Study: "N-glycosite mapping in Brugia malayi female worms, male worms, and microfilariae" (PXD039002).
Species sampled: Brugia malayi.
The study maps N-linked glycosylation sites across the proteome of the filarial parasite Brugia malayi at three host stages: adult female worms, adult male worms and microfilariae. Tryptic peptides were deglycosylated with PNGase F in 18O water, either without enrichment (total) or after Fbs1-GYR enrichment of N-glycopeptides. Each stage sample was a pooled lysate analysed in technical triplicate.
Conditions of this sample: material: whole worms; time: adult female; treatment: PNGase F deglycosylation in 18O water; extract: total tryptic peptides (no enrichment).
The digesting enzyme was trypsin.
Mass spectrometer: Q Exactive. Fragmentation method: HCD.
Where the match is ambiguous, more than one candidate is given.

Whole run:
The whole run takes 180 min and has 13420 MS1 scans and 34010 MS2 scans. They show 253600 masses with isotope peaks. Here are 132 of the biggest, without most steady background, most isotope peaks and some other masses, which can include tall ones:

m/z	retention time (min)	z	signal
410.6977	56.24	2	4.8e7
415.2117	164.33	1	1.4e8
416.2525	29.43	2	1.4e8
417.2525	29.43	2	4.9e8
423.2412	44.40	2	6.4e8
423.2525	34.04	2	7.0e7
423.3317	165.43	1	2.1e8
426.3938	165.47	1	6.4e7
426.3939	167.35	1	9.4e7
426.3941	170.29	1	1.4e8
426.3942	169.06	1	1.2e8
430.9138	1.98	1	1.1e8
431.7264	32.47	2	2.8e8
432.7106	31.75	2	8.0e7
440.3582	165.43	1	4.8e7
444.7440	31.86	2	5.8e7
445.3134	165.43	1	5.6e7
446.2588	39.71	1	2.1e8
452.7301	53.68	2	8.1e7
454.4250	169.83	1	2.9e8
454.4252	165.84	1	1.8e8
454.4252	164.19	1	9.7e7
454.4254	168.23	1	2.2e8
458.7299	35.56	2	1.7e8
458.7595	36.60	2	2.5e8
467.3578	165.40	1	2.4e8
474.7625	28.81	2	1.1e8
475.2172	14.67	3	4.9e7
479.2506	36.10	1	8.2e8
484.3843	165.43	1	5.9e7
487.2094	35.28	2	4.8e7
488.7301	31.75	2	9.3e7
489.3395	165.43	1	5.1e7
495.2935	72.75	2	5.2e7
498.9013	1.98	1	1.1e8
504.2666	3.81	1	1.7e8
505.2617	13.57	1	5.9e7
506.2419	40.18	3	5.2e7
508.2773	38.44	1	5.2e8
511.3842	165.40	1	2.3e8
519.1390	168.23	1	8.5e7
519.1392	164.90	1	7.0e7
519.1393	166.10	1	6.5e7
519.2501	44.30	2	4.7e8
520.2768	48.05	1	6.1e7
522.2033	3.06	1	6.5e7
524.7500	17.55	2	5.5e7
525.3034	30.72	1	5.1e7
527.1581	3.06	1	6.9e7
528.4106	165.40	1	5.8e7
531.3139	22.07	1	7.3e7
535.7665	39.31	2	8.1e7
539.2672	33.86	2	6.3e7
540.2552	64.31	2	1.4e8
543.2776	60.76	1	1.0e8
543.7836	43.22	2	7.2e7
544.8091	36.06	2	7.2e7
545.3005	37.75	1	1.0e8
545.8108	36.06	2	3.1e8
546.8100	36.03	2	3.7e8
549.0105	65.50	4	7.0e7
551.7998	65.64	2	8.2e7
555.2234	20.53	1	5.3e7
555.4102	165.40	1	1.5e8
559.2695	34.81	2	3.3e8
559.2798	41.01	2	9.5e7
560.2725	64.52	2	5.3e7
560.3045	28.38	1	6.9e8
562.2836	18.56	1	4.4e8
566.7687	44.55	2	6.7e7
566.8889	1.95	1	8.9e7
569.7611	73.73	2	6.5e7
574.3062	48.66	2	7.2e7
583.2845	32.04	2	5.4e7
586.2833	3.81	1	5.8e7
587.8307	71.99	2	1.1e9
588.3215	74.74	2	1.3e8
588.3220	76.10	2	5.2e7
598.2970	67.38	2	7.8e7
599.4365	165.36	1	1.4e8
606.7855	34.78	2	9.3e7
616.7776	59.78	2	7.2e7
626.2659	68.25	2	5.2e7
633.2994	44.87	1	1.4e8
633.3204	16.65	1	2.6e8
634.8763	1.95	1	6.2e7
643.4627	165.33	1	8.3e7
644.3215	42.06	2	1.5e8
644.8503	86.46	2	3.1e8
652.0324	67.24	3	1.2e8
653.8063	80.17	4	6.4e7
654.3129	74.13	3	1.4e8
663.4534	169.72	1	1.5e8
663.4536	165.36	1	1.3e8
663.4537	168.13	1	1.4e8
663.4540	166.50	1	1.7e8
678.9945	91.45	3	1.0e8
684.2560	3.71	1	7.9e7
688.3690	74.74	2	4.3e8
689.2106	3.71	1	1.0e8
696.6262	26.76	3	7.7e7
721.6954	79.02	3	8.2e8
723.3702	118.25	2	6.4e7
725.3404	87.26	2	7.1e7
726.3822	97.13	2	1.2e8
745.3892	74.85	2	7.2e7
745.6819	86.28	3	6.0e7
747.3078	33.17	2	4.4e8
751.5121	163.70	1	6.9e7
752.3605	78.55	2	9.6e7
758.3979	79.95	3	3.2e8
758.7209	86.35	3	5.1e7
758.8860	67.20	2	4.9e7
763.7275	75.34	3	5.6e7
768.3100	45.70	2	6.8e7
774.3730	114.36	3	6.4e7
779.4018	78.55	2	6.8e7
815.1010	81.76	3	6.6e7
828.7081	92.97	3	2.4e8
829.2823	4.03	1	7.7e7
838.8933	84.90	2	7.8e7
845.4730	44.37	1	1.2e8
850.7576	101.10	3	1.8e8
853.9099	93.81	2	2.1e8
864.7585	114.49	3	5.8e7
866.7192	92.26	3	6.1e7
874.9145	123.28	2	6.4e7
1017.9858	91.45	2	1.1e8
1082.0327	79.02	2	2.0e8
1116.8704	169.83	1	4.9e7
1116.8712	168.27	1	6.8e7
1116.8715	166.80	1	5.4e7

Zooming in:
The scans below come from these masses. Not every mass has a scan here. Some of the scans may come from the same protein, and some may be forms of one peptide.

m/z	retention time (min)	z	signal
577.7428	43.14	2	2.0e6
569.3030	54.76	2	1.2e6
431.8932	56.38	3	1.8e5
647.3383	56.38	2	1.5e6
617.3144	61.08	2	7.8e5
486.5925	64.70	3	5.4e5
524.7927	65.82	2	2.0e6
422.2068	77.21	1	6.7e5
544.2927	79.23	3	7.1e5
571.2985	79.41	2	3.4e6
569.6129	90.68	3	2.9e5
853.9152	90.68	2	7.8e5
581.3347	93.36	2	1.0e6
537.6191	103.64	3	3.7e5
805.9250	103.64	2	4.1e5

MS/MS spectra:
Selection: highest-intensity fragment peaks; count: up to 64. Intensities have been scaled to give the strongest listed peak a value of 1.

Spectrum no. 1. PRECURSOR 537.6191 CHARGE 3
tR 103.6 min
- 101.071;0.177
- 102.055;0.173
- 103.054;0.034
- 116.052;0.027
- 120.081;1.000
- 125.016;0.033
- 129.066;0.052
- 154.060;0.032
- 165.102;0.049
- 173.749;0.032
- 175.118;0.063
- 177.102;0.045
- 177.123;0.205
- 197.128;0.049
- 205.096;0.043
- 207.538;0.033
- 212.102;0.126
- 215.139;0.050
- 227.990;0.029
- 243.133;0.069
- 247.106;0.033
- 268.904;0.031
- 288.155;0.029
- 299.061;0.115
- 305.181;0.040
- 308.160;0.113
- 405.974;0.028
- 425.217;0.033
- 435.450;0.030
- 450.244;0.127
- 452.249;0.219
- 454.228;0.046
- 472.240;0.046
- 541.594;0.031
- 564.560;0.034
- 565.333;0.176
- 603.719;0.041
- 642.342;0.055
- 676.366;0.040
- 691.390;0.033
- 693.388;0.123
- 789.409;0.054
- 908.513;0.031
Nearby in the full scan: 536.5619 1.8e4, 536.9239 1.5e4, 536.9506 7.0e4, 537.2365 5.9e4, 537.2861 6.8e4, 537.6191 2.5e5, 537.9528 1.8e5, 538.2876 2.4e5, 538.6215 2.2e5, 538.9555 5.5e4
Top hit: QTLEIGFEQIFQR selected as M+2 (almost certain)
Protein: Vitellogenin domain-containing protein (Bm14109, A0A4E9FEZ1)
Peak identities:
- 101.071;0.177 (a1)
- 102.055;0.173 (Imm-E)
- 103.054;0.034 (?)
- 116.052;0.027 (?)
- 120.081;1.000 (Imm-F)
- 125.016;0.033 (?)
- 129.066;0.052 (?)
- 154.060;0.032 (?)
- 165.102;0.049 (?)
- 173.749;0.032 (?)
- 175.118;0.063 (y1)
- 177.102;0.045 (internal GF-CO)
- 177.123;0.205 (?)
- 197.128;0.049 (internal TL-H2O)
- 205.096;0.043 (internal GF)
- 207.538;0.033 (?)
- 212.102;0.126 (b2-H2O)
- 215.139;0.050 (internal TL)
- 227.990;0.029 (?)
- 243.133;0.069 (internal LE)
- 247.106;0.033 (?)
- 268.904;0.031 (?)
- 288.155;0.029 (?)
- 299.061;0.115 (?)
- 305.181;0.040 (?)
- 308.160;0.113 (?)
- 405.974;0.028 (?)
- 425.217;0.033 (?)
- 435.450;0.030 (?)
- 450.244;0.127 (y3)
- 452.249;0.219 (?)
- 454.228;0.046 (b4-H2O)
- 472.240;0.046 (b4)
- 541.594;0.031 (?)
- 564.560;0.034 (?)
- 565.333;0.176 (?)
- 603.719;0.041 (?)
- 642.342;0.055 (b6)
- 676.366;0.040 (?)
- 691.390;0.033 (y5)
- 693.388;0.123 (?)
- 789.409;0.054 (b7)
- 908.513;0.031 (?)

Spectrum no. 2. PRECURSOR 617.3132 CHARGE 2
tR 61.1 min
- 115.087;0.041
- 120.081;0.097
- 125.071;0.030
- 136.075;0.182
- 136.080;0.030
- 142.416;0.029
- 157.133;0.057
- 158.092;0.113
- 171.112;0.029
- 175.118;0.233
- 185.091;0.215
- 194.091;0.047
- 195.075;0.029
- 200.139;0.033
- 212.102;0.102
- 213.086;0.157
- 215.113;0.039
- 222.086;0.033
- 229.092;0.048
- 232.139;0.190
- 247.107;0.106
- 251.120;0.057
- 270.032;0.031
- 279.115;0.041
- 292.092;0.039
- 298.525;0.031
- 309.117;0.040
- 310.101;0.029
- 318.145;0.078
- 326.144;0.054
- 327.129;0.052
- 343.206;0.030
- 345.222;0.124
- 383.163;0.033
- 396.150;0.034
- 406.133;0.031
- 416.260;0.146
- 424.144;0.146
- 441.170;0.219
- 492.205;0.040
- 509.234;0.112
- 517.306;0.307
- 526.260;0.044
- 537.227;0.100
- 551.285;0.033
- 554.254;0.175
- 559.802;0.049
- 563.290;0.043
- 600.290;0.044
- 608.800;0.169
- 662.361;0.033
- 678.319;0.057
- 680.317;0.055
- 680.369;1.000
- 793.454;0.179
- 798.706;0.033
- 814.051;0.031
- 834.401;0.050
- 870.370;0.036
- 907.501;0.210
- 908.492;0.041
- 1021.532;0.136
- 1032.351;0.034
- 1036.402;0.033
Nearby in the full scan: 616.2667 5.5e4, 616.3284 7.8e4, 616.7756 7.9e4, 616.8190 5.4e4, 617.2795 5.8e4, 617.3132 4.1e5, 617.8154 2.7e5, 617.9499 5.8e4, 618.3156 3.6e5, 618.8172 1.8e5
Top hit: DPNNIYTAIGR (almost certain)
Protein: Vitellogenin domain-containing protein (Bm14109, A0A4E9FEZ1)
Peak identities:
- 115.087;0.041 (?)
- 120.081;0.097 (?)
- 125.071;0.030 (?)
- 136.075;0.182 (Imm-Y)
- 136.080;0.030 (?)
- 142.416;0.029 (?)
- 157.133;0.057 (?)
- 158.092;0.113 (y1-NH3)
- 171.112;0.029 (internal IG)
- 175.118;0.233 (y1)
- 185.091;0.215 (a2)
- 194.091;0.047 (?)
- 195.075;0.029 (b2-H2O)
- 200.139;0.033 (?)
- 212.102;0.102 (internal PN)
- 213.086;0.157 (b2)
- 215.113;0.039 (y2-NH3)
- 222.086;0.033 (?)
- 229.092;0.048 (internal NN)
- 232.139;0.190 (y2)
- 247.107;0.106 (?)
- 251.120;0.057 (?)
- 270.032;0.031 (?)
- 279.115;0.041 (?)
- 292.092;0.039 (?)
- 298.525;0.031 (?)
- 309.117;0.040 (b3-H2O)
- 310.101;0.029 (b3-NH3)
- 318.145;0.078 (?)
- 326.144;0.054 (internal PNN)
- 327.129;0.052 (b3)
- 343.206;0.030 (?)
- 345.222;0.124 (y3)
- 383.163;0.033 (?)
- 396.150;0.034 (?)
- 406.133;0.031 (?)
- 416.260;0.146 (y4)
- 424.144;0.146 (b4-NH3)
- 441.170;0.219 (b4)
- 492.205;0.040 (?)
- 509.234;0.112 (?)
- 517.306;0.307 (y5)
- 526.260;0.044 (a5)
- 537.227;0.100 (b5-NH3)
- 551.285;0.033 (y10-NH3(2+))
- 554.254;0.175 (b5)
- 559.802;0.049 (y10(2+))
- 563.290;0.043 (?)
- 600.290;0.044 (?)
- 608.800;0.169 (precursor-NH3(2+))
- 662.361;0.033 (y6-H2O)
- 678.319;0.057 (?)
- 680.317;0.055 (?)
- 680.369;1.000 (y6)
- 793.454;0.179 (y7)
- 798.706;0.033 (?)
- 814.051;0.031 (?)
- 834.401;0.050 (?)
- 870.370;0.036 (?)
- 907.501;0.210 (y8)
- 908.492;0.041 (?)
- 1021.532;0.136 (y9)
- 1032.351;0.034 (?)
- 1036.402;0.033 (?)

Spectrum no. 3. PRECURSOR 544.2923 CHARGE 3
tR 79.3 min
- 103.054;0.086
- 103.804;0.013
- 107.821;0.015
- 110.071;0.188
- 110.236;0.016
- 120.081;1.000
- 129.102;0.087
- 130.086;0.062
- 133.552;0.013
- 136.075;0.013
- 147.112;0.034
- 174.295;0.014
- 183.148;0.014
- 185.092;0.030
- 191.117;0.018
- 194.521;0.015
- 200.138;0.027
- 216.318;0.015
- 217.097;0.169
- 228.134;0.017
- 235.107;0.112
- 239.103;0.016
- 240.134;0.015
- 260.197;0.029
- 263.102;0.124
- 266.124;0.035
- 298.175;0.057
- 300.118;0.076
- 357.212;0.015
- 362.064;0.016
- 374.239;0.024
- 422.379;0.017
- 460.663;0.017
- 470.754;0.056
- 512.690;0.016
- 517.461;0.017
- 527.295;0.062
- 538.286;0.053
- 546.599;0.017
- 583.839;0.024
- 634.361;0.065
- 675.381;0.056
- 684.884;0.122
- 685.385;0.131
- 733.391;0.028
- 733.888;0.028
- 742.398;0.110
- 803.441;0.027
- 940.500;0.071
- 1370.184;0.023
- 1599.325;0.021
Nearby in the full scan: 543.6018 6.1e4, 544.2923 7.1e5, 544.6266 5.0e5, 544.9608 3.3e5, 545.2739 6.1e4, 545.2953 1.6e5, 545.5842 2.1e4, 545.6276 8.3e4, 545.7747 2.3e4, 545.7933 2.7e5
Top hit: FDTTIIHQGMINLK (almost certain)
Protein: Vitellogenin domain-containing protein (Bm14109, A0A4E9FEZ1)
Peak identities:
- 103.054;0.086 (?)
- 103.804;0.013 (?)
- 107.821;0.015 (?)
- 110.071;0.188 (Imm-H)
- 110.236;0.016 (?)
- 120.081;1.000 (Imm-F)
- 129.102;0.087 (y1-H2O)
- 130.086;0.062 (y1-NH3)
- 133.552;0.013 (?)
- 136.075;0.013 (?)
- 147.112;0.034 (y1)
- 174.295;0.014 (?)
- 183.148;0.014 (?)
- 185.092;0.030 (?)
- 191.117;0.018 (?)
- 194.521;0.015 (?)
- 200.138;0.027 (internal IN-CO)
- 216.318;0.015 (?)
- 217.097;0.169 (?)
- 228.134;0.017 (internal IN)
- 235.107;0.112 (a2)
- 239.103;0.016 (?)
- 240.134;0.015 (?)
- 260.197;0.029 (y2)
- 263.102;0.124 (b2)
- 266.124;0.035 (internal HQ)
- 298.175;0.057 (?)
- 300.118;0.076 (?)
- 357.212;0.015 (y3-NH3)
- 362.064;0.016 (?)
- 374.239;0.024 (y3)
- 422.379;0.017 (?)
- 460.663;0.017 (?)
- 470.754;0.056 (y8(2+))
- 512.690;0.016 (?)
- 517.461;0.017 (?)
- 527.295;0.062 (y9(2+))
- 538.286;0.053 (precursor-H2O(3+))
- 546.599;0.017 (?)
- 583.839;0.024 (y10(2+))
- 634.361;0.065 (y11(2+))
- 675.381;0.056 (y6)
- 684.884;0.122 (y12(2+))
- 685.385;0.131 (y12(2+) 13C)
- 733.391;0.028 (y13-H2O(2+))
- 733.888;0.028 (y13-H2O(2+) 13C)
- 742.398;0.110 (y13(2+))
- 803.441;0.027 (y7)
- 940.500;0.071 (y8)
- 1370.184;0.023 (?)
- 1599.325;0.021 (?)

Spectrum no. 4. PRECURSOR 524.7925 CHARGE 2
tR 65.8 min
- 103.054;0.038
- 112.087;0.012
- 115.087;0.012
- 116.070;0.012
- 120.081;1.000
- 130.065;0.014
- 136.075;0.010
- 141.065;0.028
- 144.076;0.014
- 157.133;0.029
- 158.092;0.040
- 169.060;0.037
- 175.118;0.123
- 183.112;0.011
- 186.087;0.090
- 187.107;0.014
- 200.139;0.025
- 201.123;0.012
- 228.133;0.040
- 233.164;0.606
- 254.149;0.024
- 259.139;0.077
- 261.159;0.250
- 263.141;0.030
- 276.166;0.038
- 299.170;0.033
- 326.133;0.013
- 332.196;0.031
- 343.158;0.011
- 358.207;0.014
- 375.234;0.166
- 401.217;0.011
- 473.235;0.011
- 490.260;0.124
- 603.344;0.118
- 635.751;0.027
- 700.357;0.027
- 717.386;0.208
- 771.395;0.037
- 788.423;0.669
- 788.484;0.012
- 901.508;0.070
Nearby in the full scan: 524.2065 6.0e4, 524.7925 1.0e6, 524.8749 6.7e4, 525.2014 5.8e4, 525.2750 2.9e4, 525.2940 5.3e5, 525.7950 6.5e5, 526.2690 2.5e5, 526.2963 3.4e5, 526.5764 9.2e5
Top hit: FLANLDVTR (almost certain)
Protein: Vitellogenin domain-containing protein (Bm14109, A0A4E9FEZ1)
Peak identities:
- 103.054;0.038 (?)
- 112.087;0.012 (Imm-R-NH3)
- 115.087;0.012 (?)
- 116.070;0.012 (?)
- 120.081;1.000 (Imm-F)
- 130.065;0.014 (?)
- 136.075;0.010 (?)
- 141.065;0.028 (?)
- 144.076;0.014 (?)
- 157.133;0.029 (?)
- 158.092;0.040 (y1-NH3)
- 169.060;0.037 (?)
- 175.118;0.123 (y1)
- 183.112;0.011 (internal VT-H2O)
- 186.087;0.090 (internal AN)
- 187.107;0.014 (?)
- 200.139;0.025 (internal NL-CO)
- 201.123;0.012 (internal VT)
- 228.133;0.040 (internal NL)
- 233.164;0.606 (a2)
- 254.149;0.024 (?)
- 259.139;0.077 (y2-NH3)
- 261.159;0.250 (b2)
- 263.141;0.030 (?)
- 276.166;0.038 (y2)
- 299.170;0.033 (internal LAN)
- 326.133;0.013 (?)
- 332.196;0.031 (b3)
- 343.158;0.011 (internal NLD)
- 358.207;0.014 (y3-NH3)
- 375.234;0.166 (y3)
- 401.217;0.011 (?)
- 473.235;0.011 (y4-NH3)
- 490.260;0.124 (y4)
- 603.344;0.118 (y5)
- 635.751;0.027 (?)
- 700.357;0.027 (y6-NH3)
- 717.386;0.208 (y6)
- 771.395;0.037 (y7-NH3)
- 788.423;0.669 (y7)
- 788.484;0.012 (?)
- 901.508;0.070 (y8)

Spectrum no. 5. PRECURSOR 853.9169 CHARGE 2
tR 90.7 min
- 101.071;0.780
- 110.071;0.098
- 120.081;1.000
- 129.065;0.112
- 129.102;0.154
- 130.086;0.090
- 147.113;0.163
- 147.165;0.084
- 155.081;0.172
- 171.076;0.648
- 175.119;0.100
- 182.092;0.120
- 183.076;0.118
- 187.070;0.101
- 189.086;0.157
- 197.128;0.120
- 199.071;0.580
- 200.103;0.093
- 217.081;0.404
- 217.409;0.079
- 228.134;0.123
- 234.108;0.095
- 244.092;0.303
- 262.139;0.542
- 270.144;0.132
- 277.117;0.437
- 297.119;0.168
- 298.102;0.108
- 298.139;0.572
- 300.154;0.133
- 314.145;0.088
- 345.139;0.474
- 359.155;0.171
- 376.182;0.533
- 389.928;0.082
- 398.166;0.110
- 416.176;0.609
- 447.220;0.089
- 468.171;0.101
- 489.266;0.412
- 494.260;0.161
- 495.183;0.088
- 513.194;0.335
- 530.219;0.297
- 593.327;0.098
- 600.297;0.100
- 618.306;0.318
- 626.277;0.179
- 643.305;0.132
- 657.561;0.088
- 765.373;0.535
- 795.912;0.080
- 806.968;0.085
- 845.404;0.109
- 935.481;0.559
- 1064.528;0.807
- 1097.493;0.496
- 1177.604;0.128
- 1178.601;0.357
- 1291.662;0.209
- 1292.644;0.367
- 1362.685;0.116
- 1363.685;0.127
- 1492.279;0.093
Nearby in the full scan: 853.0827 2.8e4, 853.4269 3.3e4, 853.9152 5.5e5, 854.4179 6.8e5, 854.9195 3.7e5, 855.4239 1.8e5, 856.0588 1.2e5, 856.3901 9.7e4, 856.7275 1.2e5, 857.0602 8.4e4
Top hit: TDQANIEGLFEINDK (almost certain)
Protein: Vitellogenin domain-containing protein (Bm14109, A0A4E9FEZ1)
Peak identities:
- 101.071;0.780 (Imm-Q)
- 110.071;0.098 (?)
- 120.081;1.000 (Imm-F)
- 129.065;0.112 (?)
- 129.102;0.154 (y1-H2O)
- 130.086;0.090 (y1-NH3)
- 147.113;0.163 (y1)
- 147.165;0.084 (?)
- 155.081;0.172 (?)
- 171.076;0.648 (?)
- 175.119;0.100 (?)
- 182.092;0.120 (?)
- 183.076;0.118 (?)
- 187.070;0.101 (internal EG)
- 189.086;0.157 (a2)
- 197.128;0.120 (?)
- 199.071;0.580 (b2-H2O)
- 200.103;0.093 (internal QA)
- 217.081;0.404 (b2)
- 217.409;0.079 (?)
- 228.134;0.123 (internal NI)
- 234.108;0.095 (?)
- 244.092;0.303 (internal DQ)
- 262.139;0.542 (y2)
- 270.144;0.132 (?)
- 277.117;0.437 (internal FE)
- 297.119;0.168 (?)
- 298.102;0.108 (?)
- 298.139;0.572 (?)
- 300.154;0.133 (internal IEG)
- 314.145;0.088 (internal QAN)
- 345.139;0.474 (b3)
- 359.155;0.171 (y3-NH3)
- 376.182;0.533 (y3)
- 389.928;0.082 (?)
- 398.166;0.110 (b4-H2O)
- 416.176;0.609 (b4)
- 447.220;0.089 (internal EGLF)
- 468.171;0.101 (?)
- 489.266;0.412 (y4)
- 494.260;0.161 (?)
- 495.183;0.088 (?)
- 513.194;0.335 (b5-NH3)
- 530.219;0.297 (b5)
- 593.327;0.098 (?)
- 600.297;0.100 (y5-H2O)
- 618.306;0.318 (y5)
- 626.277;0.179 (b6-NH3)
- 643.305;0.132 (b6)
- 657.561;0.088 (?)
- 765.373;0.535 (y6)
- 795.912;0.080 (?)
- 806.968;0.085 (?)
- 845.404;0.109 (precursor-NH3(2+))
- 935.481;0.559 (y8)
- 1064.528;0.807 (y9)
- 1097.493;0.496 (?)
- 1177.604;0.128 (y10)
- 1178.601;0.357 (?)
- 1291.662;0.209 (?)
- 1292.644;0.367 (?)
- 1362.685;0.116 (y12)
- 1363.685;0.127 (y12 13C)
- 1492.279;0.093 (?)

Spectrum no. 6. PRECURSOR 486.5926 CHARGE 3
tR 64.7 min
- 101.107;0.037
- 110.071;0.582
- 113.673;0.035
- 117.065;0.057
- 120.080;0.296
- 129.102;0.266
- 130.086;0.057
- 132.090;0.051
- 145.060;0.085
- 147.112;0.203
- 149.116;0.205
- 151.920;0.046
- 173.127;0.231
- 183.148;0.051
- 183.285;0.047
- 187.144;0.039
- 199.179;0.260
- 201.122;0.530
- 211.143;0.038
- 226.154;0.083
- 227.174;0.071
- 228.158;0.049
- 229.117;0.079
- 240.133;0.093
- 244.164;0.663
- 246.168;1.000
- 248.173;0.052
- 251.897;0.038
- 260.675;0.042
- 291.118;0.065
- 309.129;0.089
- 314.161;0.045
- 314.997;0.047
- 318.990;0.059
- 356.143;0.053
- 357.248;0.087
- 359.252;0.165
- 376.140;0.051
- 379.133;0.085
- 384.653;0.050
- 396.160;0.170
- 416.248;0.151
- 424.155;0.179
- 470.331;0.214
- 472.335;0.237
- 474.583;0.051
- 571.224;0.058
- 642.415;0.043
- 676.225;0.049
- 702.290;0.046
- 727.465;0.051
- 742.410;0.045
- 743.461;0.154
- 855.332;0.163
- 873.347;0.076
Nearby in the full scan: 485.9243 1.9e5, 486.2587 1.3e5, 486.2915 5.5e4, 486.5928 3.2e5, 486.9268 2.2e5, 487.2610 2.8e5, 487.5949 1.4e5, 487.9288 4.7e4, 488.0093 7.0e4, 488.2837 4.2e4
Top hit: DGNHFGTGSIILPK selected as M+2 (almost certain)
Protein: Vitellogenin domain-containing protein (Bm14109, A0A4E9FEZ1)
Peak identities:
- 101.107;0.037 (Imm-K)
- 110.071;0.582 (Imm-H)
- 113.673;0.035 (?)
- 117.065;0.057 (?)
- 120.080;0.296 (Imm-F)
- 129.102;0.266 (y1-H2O)
- 130.086;0.057 (y1-NH3)
- 132.090;0.051 (?)
- 145.060;0.085 (a2)
- 147.112;0.203 (y1)
- 149.116;0.205 (?)
- 151.920;0.046 (?)
- 173.127;0.231 (?)
- 183.148;0.051 (?)
- 183.285;0.047 (?)
- 187.144;0.039 (?)
- 199.179;0.260 (?)
- 201.122;0.530 (?)
- 211.143;0.038 (?)
- 226.154;0.083 (y2-H2O)
- 227.174;0.071 (?)
- 228.158;0.049 (?)
- 229.117;0.079 (?)
- 240.133;0.093 (?)
- 244.164;0.663 (y2)
- 246.168;1.000 (?)
- 248.173;0.052 (?)
- 251.897;0.038 (?)
- 260.675;0.042 (?)
- 291.118;0.065 (?)
- 309.129;0.089 (internal GNH)
- 314.161;0.045 (?)
- 314.997;0.047 (?)
- 318.990;0.059 (?)
- 356.143;0.053 (b7-H2O(2+))
- 357.248;0.087 (y3)
- 359.252;0.165 (?)
- 376.140;0.051 (?)
- 379.133;0.085 (?)
- 384.653;0.050 (b8-H2O(2+))
- 396.160;0.170 (a4)
- 416.248;0.151 (?)
- 424.155;0.179 (b4)
- 470.331;0.214 (y4)
- 472.335;0.237 (?)
- 474.583;0.051 (?)
- 571.224;0.058 (b5)
- 642.415;0.043 (?)
- 676.225;0.049 (?)
- 702.290;0.046 (?)
- 727.465;0.051 (y7)
- 742.410;0.045 (?)
- 743.461;0.154 (?)
- 855.332;0.163 (b9-H2O)
- 873.347;0.076 (b9)

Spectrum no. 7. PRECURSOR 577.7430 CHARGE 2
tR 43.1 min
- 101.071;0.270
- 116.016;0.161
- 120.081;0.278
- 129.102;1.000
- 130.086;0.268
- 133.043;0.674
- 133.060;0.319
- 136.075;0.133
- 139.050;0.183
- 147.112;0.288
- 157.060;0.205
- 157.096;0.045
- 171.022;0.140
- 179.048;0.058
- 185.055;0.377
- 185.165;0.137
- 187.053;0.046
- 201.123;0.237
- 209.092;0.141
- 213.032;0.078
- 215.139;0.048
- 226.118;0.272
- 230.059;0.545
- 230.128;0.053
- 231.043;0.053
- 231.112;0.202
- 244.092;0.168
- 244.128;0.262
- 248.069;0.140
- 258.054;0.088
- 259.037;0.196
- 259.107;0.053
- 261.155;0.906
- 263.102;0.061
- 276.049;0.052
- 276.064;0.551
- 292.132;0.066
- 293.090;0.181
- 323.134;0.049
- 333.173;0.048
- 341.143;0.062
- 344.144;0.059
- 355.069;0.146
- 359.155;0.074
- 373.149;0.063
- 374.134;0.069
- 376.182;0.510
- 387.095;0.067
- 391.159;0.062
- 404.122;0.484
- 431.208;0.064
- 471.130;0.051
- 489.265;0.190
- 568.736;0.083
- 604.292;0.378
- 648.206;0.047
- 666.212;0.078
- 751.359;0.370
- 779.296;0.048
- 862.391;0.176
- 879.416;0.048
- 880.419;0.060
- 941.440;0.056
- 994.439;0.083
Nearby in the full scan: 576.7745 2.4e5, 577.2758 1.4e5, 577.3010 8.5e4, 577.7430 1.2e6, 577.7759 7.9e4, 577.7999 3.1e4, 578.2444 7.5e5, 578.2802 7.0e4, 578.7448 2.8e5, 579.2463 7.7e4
Top hit: C[Carbamidomethyl]DQFDIDNK (almost certain)
Protein: Vitellogenin domain-containing protein (Bm14109, A0A4E9FEZ1)
Peak identities:
- 101.071;0.270 (Imm-Q)
- 116.016;0.161 (?)
- 120.081;0.278 (Imm-F)
- 129.102;1.000 (y1-H2O)
- 130.086;0.268 (y1-NH3)
- 133.043;0.674 (a1)
- 133.060;0.319 (?)
- 136.075;0.133 (?)
- 139.050;0.183 (?)
- 147.112;0.288 (y1)
- 157.060;0.205 (?)
- 157.096;0.045 (?)
- 171.022;0.140 (?)
- 179.048;0.058 (?)
- 185.055;0.377 (?)
- 185.165;0.137 (?)
- 187.053;0.046 (?)
- 201.123;0.237 (?)
- 209.092;0.141 (?)
- 213.032;0.078 (?)
- 215.139;0.048 (?)
- 226.118;0.272 (?)
- 230.059;0.545 (?)
- 230.128;0.053 (?)
- 231.043;0.053 (?)
- 231.112;0.202 (?)
- 244.092;0.168 (internal DQ)
- 244.128;0.262 (y2-NH3)
- 248.069;0.140 (a2)
- 258.054;0.088 (b2-H2O)
- 259.037;0.196 (?)
- 259.107;0.053 (?)
- 261.155;0.906 (y2)
- 263.102;0.061 (internal FD)
- 276.049;0.052 (?)
- 276.064;0.551 (b2)
- 292.132;0.066 (?)
- 293.090;0.181 (?)
- 323.134;0.049 (?)
- 333.173;0.048 (?)
- 341.143;0.062 (?)
- 344.144;0.059 (internal DID)
- 355.069;0.146 (?)
- 359.155;0.074 (y3-NH3)
- 373.149;0.063 (?)
- 374.134;0.069 (?)
- 376.182;0.510 (y3)
- 387.095;0.067 (b3-NH3)
- 391.159;0.062 (internal DQF)
- 404.122;0.484 (b3)
- 431.208;0.064 (y7-H2O(2+))
- 471.130;0.051 (?)
- 489.265;0.190 (y4)
- 568.736;0.083 (precursor-H2O(2+))
- 604.292;0.378 (y5)
- 648.206;0.047 (b5-H2O)
- 666.212;0.078 (b5)
- 751.359;0.370 (y6)
- 779.296;0.048 (b6)
- 862.391;0.176 (y7-NH3)
- 879.416;0.048 (y7)
- 880.419;0.060 (?)
- 941.440;0.056 (?)
- 994.439;0.083 (y8)

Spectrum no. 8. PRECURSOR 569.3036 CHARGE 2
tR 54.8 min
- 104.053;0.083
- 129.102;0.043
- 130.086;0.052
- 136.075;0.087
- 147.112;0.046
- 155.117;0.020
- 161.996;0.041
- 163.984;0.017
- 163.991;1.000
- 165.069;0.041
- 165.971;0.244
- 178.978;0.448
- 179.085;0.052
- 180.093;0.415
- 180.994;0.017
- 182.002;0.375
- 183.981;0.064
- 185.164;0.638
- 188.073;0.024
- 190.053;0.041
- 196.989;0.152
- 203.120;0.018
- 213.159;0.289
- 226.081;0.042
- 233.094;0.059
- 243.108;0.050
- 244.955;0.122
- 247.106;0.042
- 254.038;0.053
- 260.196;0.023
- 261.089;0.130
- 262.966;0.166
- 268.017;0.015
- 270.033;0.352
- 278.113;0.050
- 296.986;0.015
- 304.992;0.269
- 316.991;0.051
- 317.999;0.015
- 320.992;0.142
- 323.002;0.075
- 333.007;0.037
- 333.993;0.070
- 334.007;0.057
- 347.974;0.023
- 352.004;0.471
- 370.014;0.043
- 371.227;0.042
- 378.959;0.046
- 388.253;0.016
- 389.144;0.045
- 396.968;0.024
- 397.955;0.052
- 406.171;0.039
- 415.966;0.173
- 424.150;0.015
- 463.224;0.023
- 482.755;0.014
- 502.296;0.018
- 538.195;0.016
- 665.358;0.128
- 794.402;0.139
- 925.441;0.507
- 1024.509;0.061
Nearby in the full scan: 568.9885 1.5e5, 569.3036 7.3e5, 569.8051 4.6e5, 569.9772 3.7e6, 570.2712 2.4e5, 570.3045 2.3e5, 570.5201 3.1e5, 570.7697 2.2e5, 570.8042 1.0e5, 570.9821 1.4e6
Top hit: IVMEYNQLK (almost certain)
Protein: Vitellogenin domain-containing protein (Bm14109, A0A4E9FEZ1)
Peak identities:
- 104.053;0.083 (Imm-M)
- 129.102;0.043 (y1-H2O)
- 130.086;0.052 (y1-NH3)
- 136.075;0.087 (Imm-Y)
- 147.112;0.046 (y1)
- 155.117;0.020 (?)
- 161.996;0.041 (?)
- 163.984;0.017 (?)
- 163.991;1.000 (?)
- 165.069;0.041 (?)
- 165.971;0.244 (?)
- 178.978;0.448 (?)
- 179.085;0.052 (?)
- 180.093;0.415 (?)
- 180.994;0.017 (?)
- 182.002;0.375 (?)
- 183.981;0.064 (?)
- 185.164;0.638 (a2)
- 188.073;0.024 (?)
- 190.053;0.041 (?)
- 196.989;0.152 (?)
- 203.120;0.018 (?)
- 213.159;0.289 (b2)
- 226.081;0.042 (?)
- 233.094;0.059 (?)
- 243.108;0.050 (?)
- 244.955;0.122 (?)
- 247.106;0.042 (?)
- 254.038;0.053 (?)
- 260.196;0.023 (y2)
- 261.089;0.130 (?)
- 262.966;0.166 (?)
- 268.017;0.015 (?)
- 270.033;0.352 (?)
- 278.113;0.050 (?)
- 296.986;0.015 (?)
- 304.992;0.269 (?)
- 316.991;0.051 (?)
- 317.999;0.015 (?)
- 320.992;0.142 (?)
- 323.002;0.075 (?)
- 333.007;0.037 (?)
- 333.993;0.070 (?)
- 334.007;0.057 (?)
- 347.974;0.023 (?)
- 352.004;0.471 (?)
- 370.014;0.043 (?)
- 371.227;0.042 (y3-NH3)
- 378.959;0.046 (?)
- 388.253;0.016 (y3)
- 389.144;0.045 (?)
- 396.968;0.024 (?)
- 397.955;0.052 (?)
- 406.171;0.039 (internal YNQ)
- 415.966;0.173 (?)
- 424.150;0.015 (internal MEY)
- 463.224;0.023 (y7(2+))
- 482.755;0.014 (?)
- 502.296;0.018 (y4)
- 538.195;0.016 (internal MEYN)
- 665.358;0.128 (y5)
- 794.402;0.139 (y6)
- 925.441;0.507 (y7)
- 1024.509;0.061 (y8)

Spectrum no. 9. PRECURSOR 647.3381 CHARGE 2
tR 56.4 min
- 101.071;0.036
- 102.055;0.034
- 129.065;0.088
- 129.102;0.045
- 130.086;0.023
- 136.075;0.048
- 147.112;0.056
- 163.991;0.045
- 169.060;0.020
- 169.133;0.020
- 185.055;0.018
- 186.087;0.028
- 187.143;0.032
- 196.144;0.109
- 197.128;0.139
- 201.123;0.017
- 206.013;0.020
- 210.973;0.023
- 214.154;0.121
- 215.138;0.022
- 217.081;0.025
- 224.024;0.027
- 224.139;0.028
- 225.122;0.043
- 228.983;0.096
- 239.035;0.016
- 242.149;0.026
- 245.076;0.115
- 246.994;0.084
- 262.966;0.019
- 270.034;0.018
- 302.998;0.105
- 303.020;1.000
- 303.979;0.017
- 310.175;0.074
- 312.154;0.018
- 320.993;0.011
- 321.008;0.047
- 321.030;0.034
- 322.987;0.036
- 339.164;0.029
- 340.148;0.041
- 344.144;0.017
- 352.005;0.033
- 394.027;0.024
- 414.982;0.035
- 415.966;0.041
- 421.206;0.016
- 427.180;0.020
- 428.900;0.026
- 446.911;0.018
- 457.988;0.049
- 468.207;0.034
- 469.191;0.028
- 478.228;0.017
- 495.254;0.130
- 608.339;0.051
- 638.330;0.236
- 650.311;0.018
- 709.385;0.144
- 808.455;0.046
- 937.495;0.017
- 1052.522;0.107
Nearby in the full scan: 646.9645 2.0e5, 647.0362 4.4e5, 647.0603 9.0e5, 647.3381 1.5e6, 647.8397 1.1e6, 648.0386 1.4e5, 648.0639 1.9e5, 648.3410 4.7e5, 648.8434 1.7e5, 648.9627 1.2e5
Top hit: QIDEVTIGQYK (almost certain)
Protein: Vitellogenin domain-containing protein (Bm14109, A0A4E9FEZ1)
Peak identities:
- 101.071;0.036 (a1)
- 102.055;0.034 (Imm-E)
- 129.065;0.088 (?)
- 129.102;0.045 (y1-H2O)
- 130.086;0.023 (y1-NH3)
- 136.075;0.048 (Imm-Y)
- 147.112;0.056 (y1)
- 163.991;0.045 (?)
- 169.060;0.020 (?)
- 169.133;0.020 (?)
- 185.055;0.018 (?)
- 186.087;0.028 (?)
- 187.143;0.032 (?)
- 196.144;0.109 (?)
- 197.128;0.139 (?)
- 201.123;0.017 (?)
- 206.013;0.020 (?)
- 210.973;0.023 (?)
- 214.154;0.121 (a2)
- 215.138;0.022 (?)
- 217.081;0.025 (?)
- 224.024;0.027 (?)
- 224.139;0.028 (b2-H2O)
- 225.122;0.043 (b2-NH3)
- 228.983;0.096 (?)
- 239.035;0.016 (?)
- 242.149;0.026 (b2)
- 245.076;0.115 (?)
- 246.994;0.084 (?)
- 262.966;0.019 (?)
- 270.034;0.018 (?)
- 302.998;0.105 (?)
- 303.020;1.000 (?)
- 303.979;0.017 (?)
- 310.175;0.074 (y2)
- 312.154;0.018 (?)
- 320.993;0.011 (?)
- 321.008;0.047 (?)
- 321.030;0.034 (?)
- 322.987;0.036 (?)
- 339.164;0.029 (b3-H2O)
- 340.148;0.041 (b3-NH3)
- 344.144;0.017 (internal DEV)
- 352.005;0.033 (?)
- 394.027;0.024 (?)
- 414.982;0.035 (?)
- 415.966;0.041 (?)
- 421.206;0.016 (y3-NH3)
- 427.180;0.020 (?)
- 428.900;0.026 (?)
- 446.911;0.018 (?)
- 457.988;0.049 (?)
- 468.207;0.034 (b4-H2O)
- 469.191;0.028 (b4-NH3)
- 478.228;0.017 (y4-NH3)
- 495.254;0.130 (y4)
- 608.339;0.051 (y5)
- 638.330;0.236 (precursor-H2O(2+))
- 650.311;0.018 (?)
- 709.385;0.144 (y6)
- 808.455;0.046 (y7)
- 937.495;0.017 (y8)
- 1052.522;0.107 (y9)

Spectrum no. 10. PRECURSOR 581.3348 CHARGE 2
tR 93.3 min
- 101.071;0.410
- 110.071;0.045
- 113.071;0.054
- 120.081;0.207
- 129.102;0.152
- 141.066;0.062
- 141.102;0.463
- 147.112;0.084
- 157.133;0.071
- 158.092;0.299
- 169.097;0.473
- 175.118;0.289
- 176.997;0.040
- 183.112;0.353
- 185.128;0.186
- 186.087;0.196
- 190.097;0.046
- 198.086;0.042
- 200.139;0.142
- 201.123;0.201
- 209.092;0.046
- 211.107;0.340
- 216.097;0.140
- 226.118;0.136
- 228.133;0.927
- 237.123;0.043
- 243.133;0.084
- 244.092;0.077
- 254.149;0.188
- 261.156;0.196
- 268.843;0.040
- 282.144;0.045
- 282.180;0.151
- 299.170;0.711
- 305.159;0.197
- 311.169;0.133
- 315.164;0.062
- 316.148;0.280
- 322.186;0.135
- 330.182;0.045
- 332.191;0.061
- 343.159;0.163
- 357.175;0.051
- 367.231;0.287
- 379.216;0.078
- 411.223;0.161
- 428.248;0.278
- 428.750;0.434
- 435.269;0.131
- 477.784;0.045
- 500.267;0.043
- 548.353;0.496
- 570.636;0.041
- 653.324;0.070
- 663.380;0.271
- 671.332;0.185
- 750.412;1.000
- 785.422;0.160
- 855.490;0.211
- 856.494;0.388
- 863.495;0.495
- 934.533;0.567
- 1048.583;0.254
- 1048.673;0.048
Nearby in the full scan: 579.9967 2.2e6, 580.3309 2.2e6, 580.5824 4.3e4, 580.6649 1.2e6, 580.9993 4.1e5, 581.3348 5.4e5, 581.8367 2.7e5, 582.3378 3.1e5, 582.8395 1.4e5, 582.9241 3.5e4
Top hit: INALSDIIFR (almost certain)
Protein: Vitellogenin domain-containing protein (Bm14109, A0A4E9FEZ1)
Peak identities:
- 101.071;0.410 (?)
- 110.071;0.045 (?)
- 113.071;0.054 (?)
- 120.081;0.207 (Imm-F)
- 129.102;0.152 (?)
- 141.066;0.062 (?)
- 141.102;0.463 (?)
- 147.112;0.084 (?)
- 157.133;0.071 (internal AL-CO)
- 158.092;0.299 (y1-NH3)
- 169.097;0.473 (?)
- 175.118;0.289 (y1)
- 176.997;0.040 (?)
- 183.112;0.353 (internal LS-H2O)
- 185.128;0.186 (internal AL)
- 186.087;0.196 (internal NA)
- 190.097;0.046 (?)
- 198.086;0.042 (?)
- 200.139;0.142 (a2)
- 201.123;0.201 (internal LS)
- 209.092;0.046 (?)
- 211.107;0.340 (b2-NH3)
- 216.097;0.140 (?)
- 226.118;0.136 (?)
- 228.133;0.927 (b2)
- 237.123;0.043 (?)
- 243.133;0.084 (?)
- 244.092;0.077 (?)
- 254.149;0.188 (?)
- 261.156;0.196 (?)
- 268.843;0.040 (?)
- 282.144;0.045 (b3-NH3)
- 282.180;0.151 (?)
- 299.170;0.711 (b3)
- 305.159;0.197 (y2-NH3)
- 311.169;0.133 (?)
- 315.164;0.062 (?)
- 316.148;0.280 (internal LSD)
- 322.186;0.135 (y2)
- 330.182;0.045 (?)
- 332.191;0.061 (y5(2+))
- 343.159;0.163 (?)
- 357.175;0.051 (?)
- 367.231;0.287 (?)
- 379.216;0.078 (?)
- 411.223;0.161 (?)
- 428.248;0.278 (?)
- 428.750;0.434 (?)
- 435.269;0.131 (y3)
- 477.784;0.045 (?)
- 500.267;0.043 (?)
- 548.353;0.496 (y4)
- 570.636;0.041 (?)
- 653.324;0.070 (?)
- 663.380;0.271 (y5)
- 671.332;0.185 (?)
- 750.412;1.000 (y6)
- 785.422;0.160 (?)
- 855.490;0.211 (?)
- 856.494;0.388 (?)
- 863.495;0.495 (y7)
- 934.533;0.567 (y8)
- 1048.583;0.254 (y9)
- 1048.673;0.048 (?)

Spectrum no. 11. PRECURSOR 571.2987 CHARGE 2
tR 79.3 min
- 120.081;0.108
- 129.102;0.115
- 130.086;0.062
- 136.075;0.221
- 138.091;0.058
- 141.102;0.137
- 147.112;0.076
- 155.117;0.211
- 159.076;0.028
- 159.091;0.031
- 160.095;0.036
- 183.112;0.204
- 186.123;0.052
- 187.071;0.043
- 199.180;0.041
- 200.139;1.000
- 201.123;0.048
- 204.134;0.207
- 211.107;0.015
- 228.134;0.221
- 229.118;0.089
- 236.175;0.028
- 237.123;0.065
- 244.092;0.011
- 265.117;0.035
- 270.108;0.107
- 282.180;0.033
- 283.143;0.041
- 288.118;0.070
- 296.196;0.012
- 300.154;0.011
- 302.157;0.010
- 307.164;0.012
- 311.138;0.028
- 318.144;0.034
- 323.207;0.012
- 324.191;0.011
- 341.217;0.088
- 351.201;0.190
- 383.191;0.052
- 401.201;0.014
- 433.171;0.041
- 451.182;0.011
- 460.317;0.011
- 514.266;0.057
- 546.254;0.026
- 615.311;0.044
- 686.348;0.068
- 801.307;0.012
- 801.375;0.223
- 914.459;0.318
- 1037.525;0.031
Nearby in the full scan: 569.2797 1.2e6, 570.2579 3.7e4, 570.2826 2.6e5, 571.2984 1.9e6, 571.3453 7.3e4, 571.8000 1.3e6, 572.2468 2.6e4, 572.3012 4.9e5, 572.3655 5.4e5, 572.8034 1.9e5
Top hit: NLLDATYFGK (almost certain)
Protein: Vitellogenin domain-containing protein (Bm14109, A0A4E9FEZ1)
Peak identities:
- 120.081;0.108 (Imm-F)
- 129.102;0.115 (y1-H2O)
- 130.086;0.062 (y1-NH3)
- 136.075;0.221 (Imm-Y)
- 138.091;0.058 (?)
- 141.102;0.137 (?)
- 147.112;0.076 (y1)
- 155.117;0.211 (?)
- 159.076;0.028 (internal DA-CO)
- 159.091;0.031 (?)
- 160.095;0.036 (?)
- 183.112;0.204 (?)
- 186.123;0.052 (y2-H2O)
- 187.071;0.043 (internal DA)
- 199.180;0.041 (?)
- 200.139;1.000 (a2)
- 201.123;0.048 (internal LD-CO)
- 204.134;0.207 (y2)
- 211.107;0.015 (b2-NH3)
- 228.134;0.221 (b2)
- 229.118;0.089 (internal LD)
- 236.175;0.028 (?)
- 237.123;0.065 (internal TY-CO)
- 244.092;0.011 (?)
- 265.117;0.035 (internal TY)
- 270.108;0.107 (internal DAT-H2O)
- 282.180;0.033 (?)
- 283.143;0.041 (internal YF-CO)
- 288.118;0.070 (internal DAT)
- 296.196;0.012 (?)
- 300.154;0.011 (internal LDA)
- 302.157;0.010 (?)
- 307.164;0.012 (?)
- 311.138;0.028 (internal YF)
- 318.144;0.034 (?)
- 323.207;0.012 (b3-H2O)
- 324.191;0.011 (b3-NH3)
- 341.217;0.088 (b3)
- 351.201;0.190 (y3)
- 383.191;0.052 (?)
- 401.201;0.014 (internal LDAT)
- 433.171;0.041 (?)
- 451.182;0.011 (internal DATY)
- 460.317;0.011 (?)
- 514.266;0.057 (y4)
- 546.254;0.026 (?)
- 615.311;0.044 (y5)
- 686.348;0.068 (y6)
- 801.307;0.012 (?)
- 801.375;0.223 (y7)
- 914.459;0.318 (y8)
- 1037.525;0.031 (?)

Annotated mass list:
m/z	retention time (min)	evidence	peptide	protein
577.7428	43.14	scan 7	C[Carbamidomethyl]DQFDIDNK	Vitellogenin domain-containing protein (A0A4E9FEZ1)
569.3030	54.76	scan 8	IVMEYNQLK	Vitellogenin domain-containing protein (A0A4E9FEZ1)
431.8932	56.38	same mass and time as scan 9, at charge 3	QIDEVTIGQYK	Vitellogenin domain-containing protein (A0A4E9FEZ1)
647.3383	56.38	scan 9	QIDEVTIGQYK	Vitellogenin domain-containing protein (A0A4E9FEZ1)
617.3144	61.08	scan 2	DPNNIYTAIGR	Vitellogenin domain-containing protein (A0A4E9FEZ1)
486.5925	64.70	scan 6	DGNHFGTGSIILPK selected as M+2	Vitellogenin domain-containing protein (A0A4E9FEZ1)
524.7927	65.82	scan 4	FLANLDVTR	Vitellogenin domain-containing protein (A0A4E9FEZ1)
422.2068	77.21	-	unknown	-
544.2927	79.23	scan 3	FDTTIIHQGMINLK	Vitellogenin domain-containing protein (A0A4E9FEZ1)
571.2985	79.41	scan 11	NLLDATYFGK	Vitellogenin domain-containing protein (A0A4E9FEZ1)
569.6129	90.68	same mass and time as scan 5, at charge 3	TDQANIEGLFEINDK	Vitellogenin domain-containing protein (A0A4E9FEZ1)
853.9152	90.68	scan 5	TDQANIEGLFEINDK	Vitellogenin domain-containing protein (A0A4E9FEZ1)
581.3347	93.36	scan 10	INALSDIIFR	Vitellogenin domain-containing protein (A0A4E9FEZ1)
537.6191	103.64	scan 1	QTLEIGFEQIFQR selected as M+2	Vitellogenin domain-containing protein (A0A4E9FEZ1)
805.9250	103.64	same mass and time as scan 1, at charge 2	QTLEIGFEQIFQR selected as M+2	Vitellogenin domain-containing protein (A0A4E9FEZ1)

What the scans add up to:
- Scans 1, 2, 3, 4, 5, 6, 7, 8, 9, 10 and 11: 11 peptides of Vitellogenin domain-containing protein (Bm14109, A0A4E9FEZ1). These scans cover residues 1119-1132, 1147-1159, 1195-1204, 1206-1225, 1228-1236, 1297-1307, 1320-1329, 1430-1443, 1467-1475 and 1560-1574 of its 3125 residues.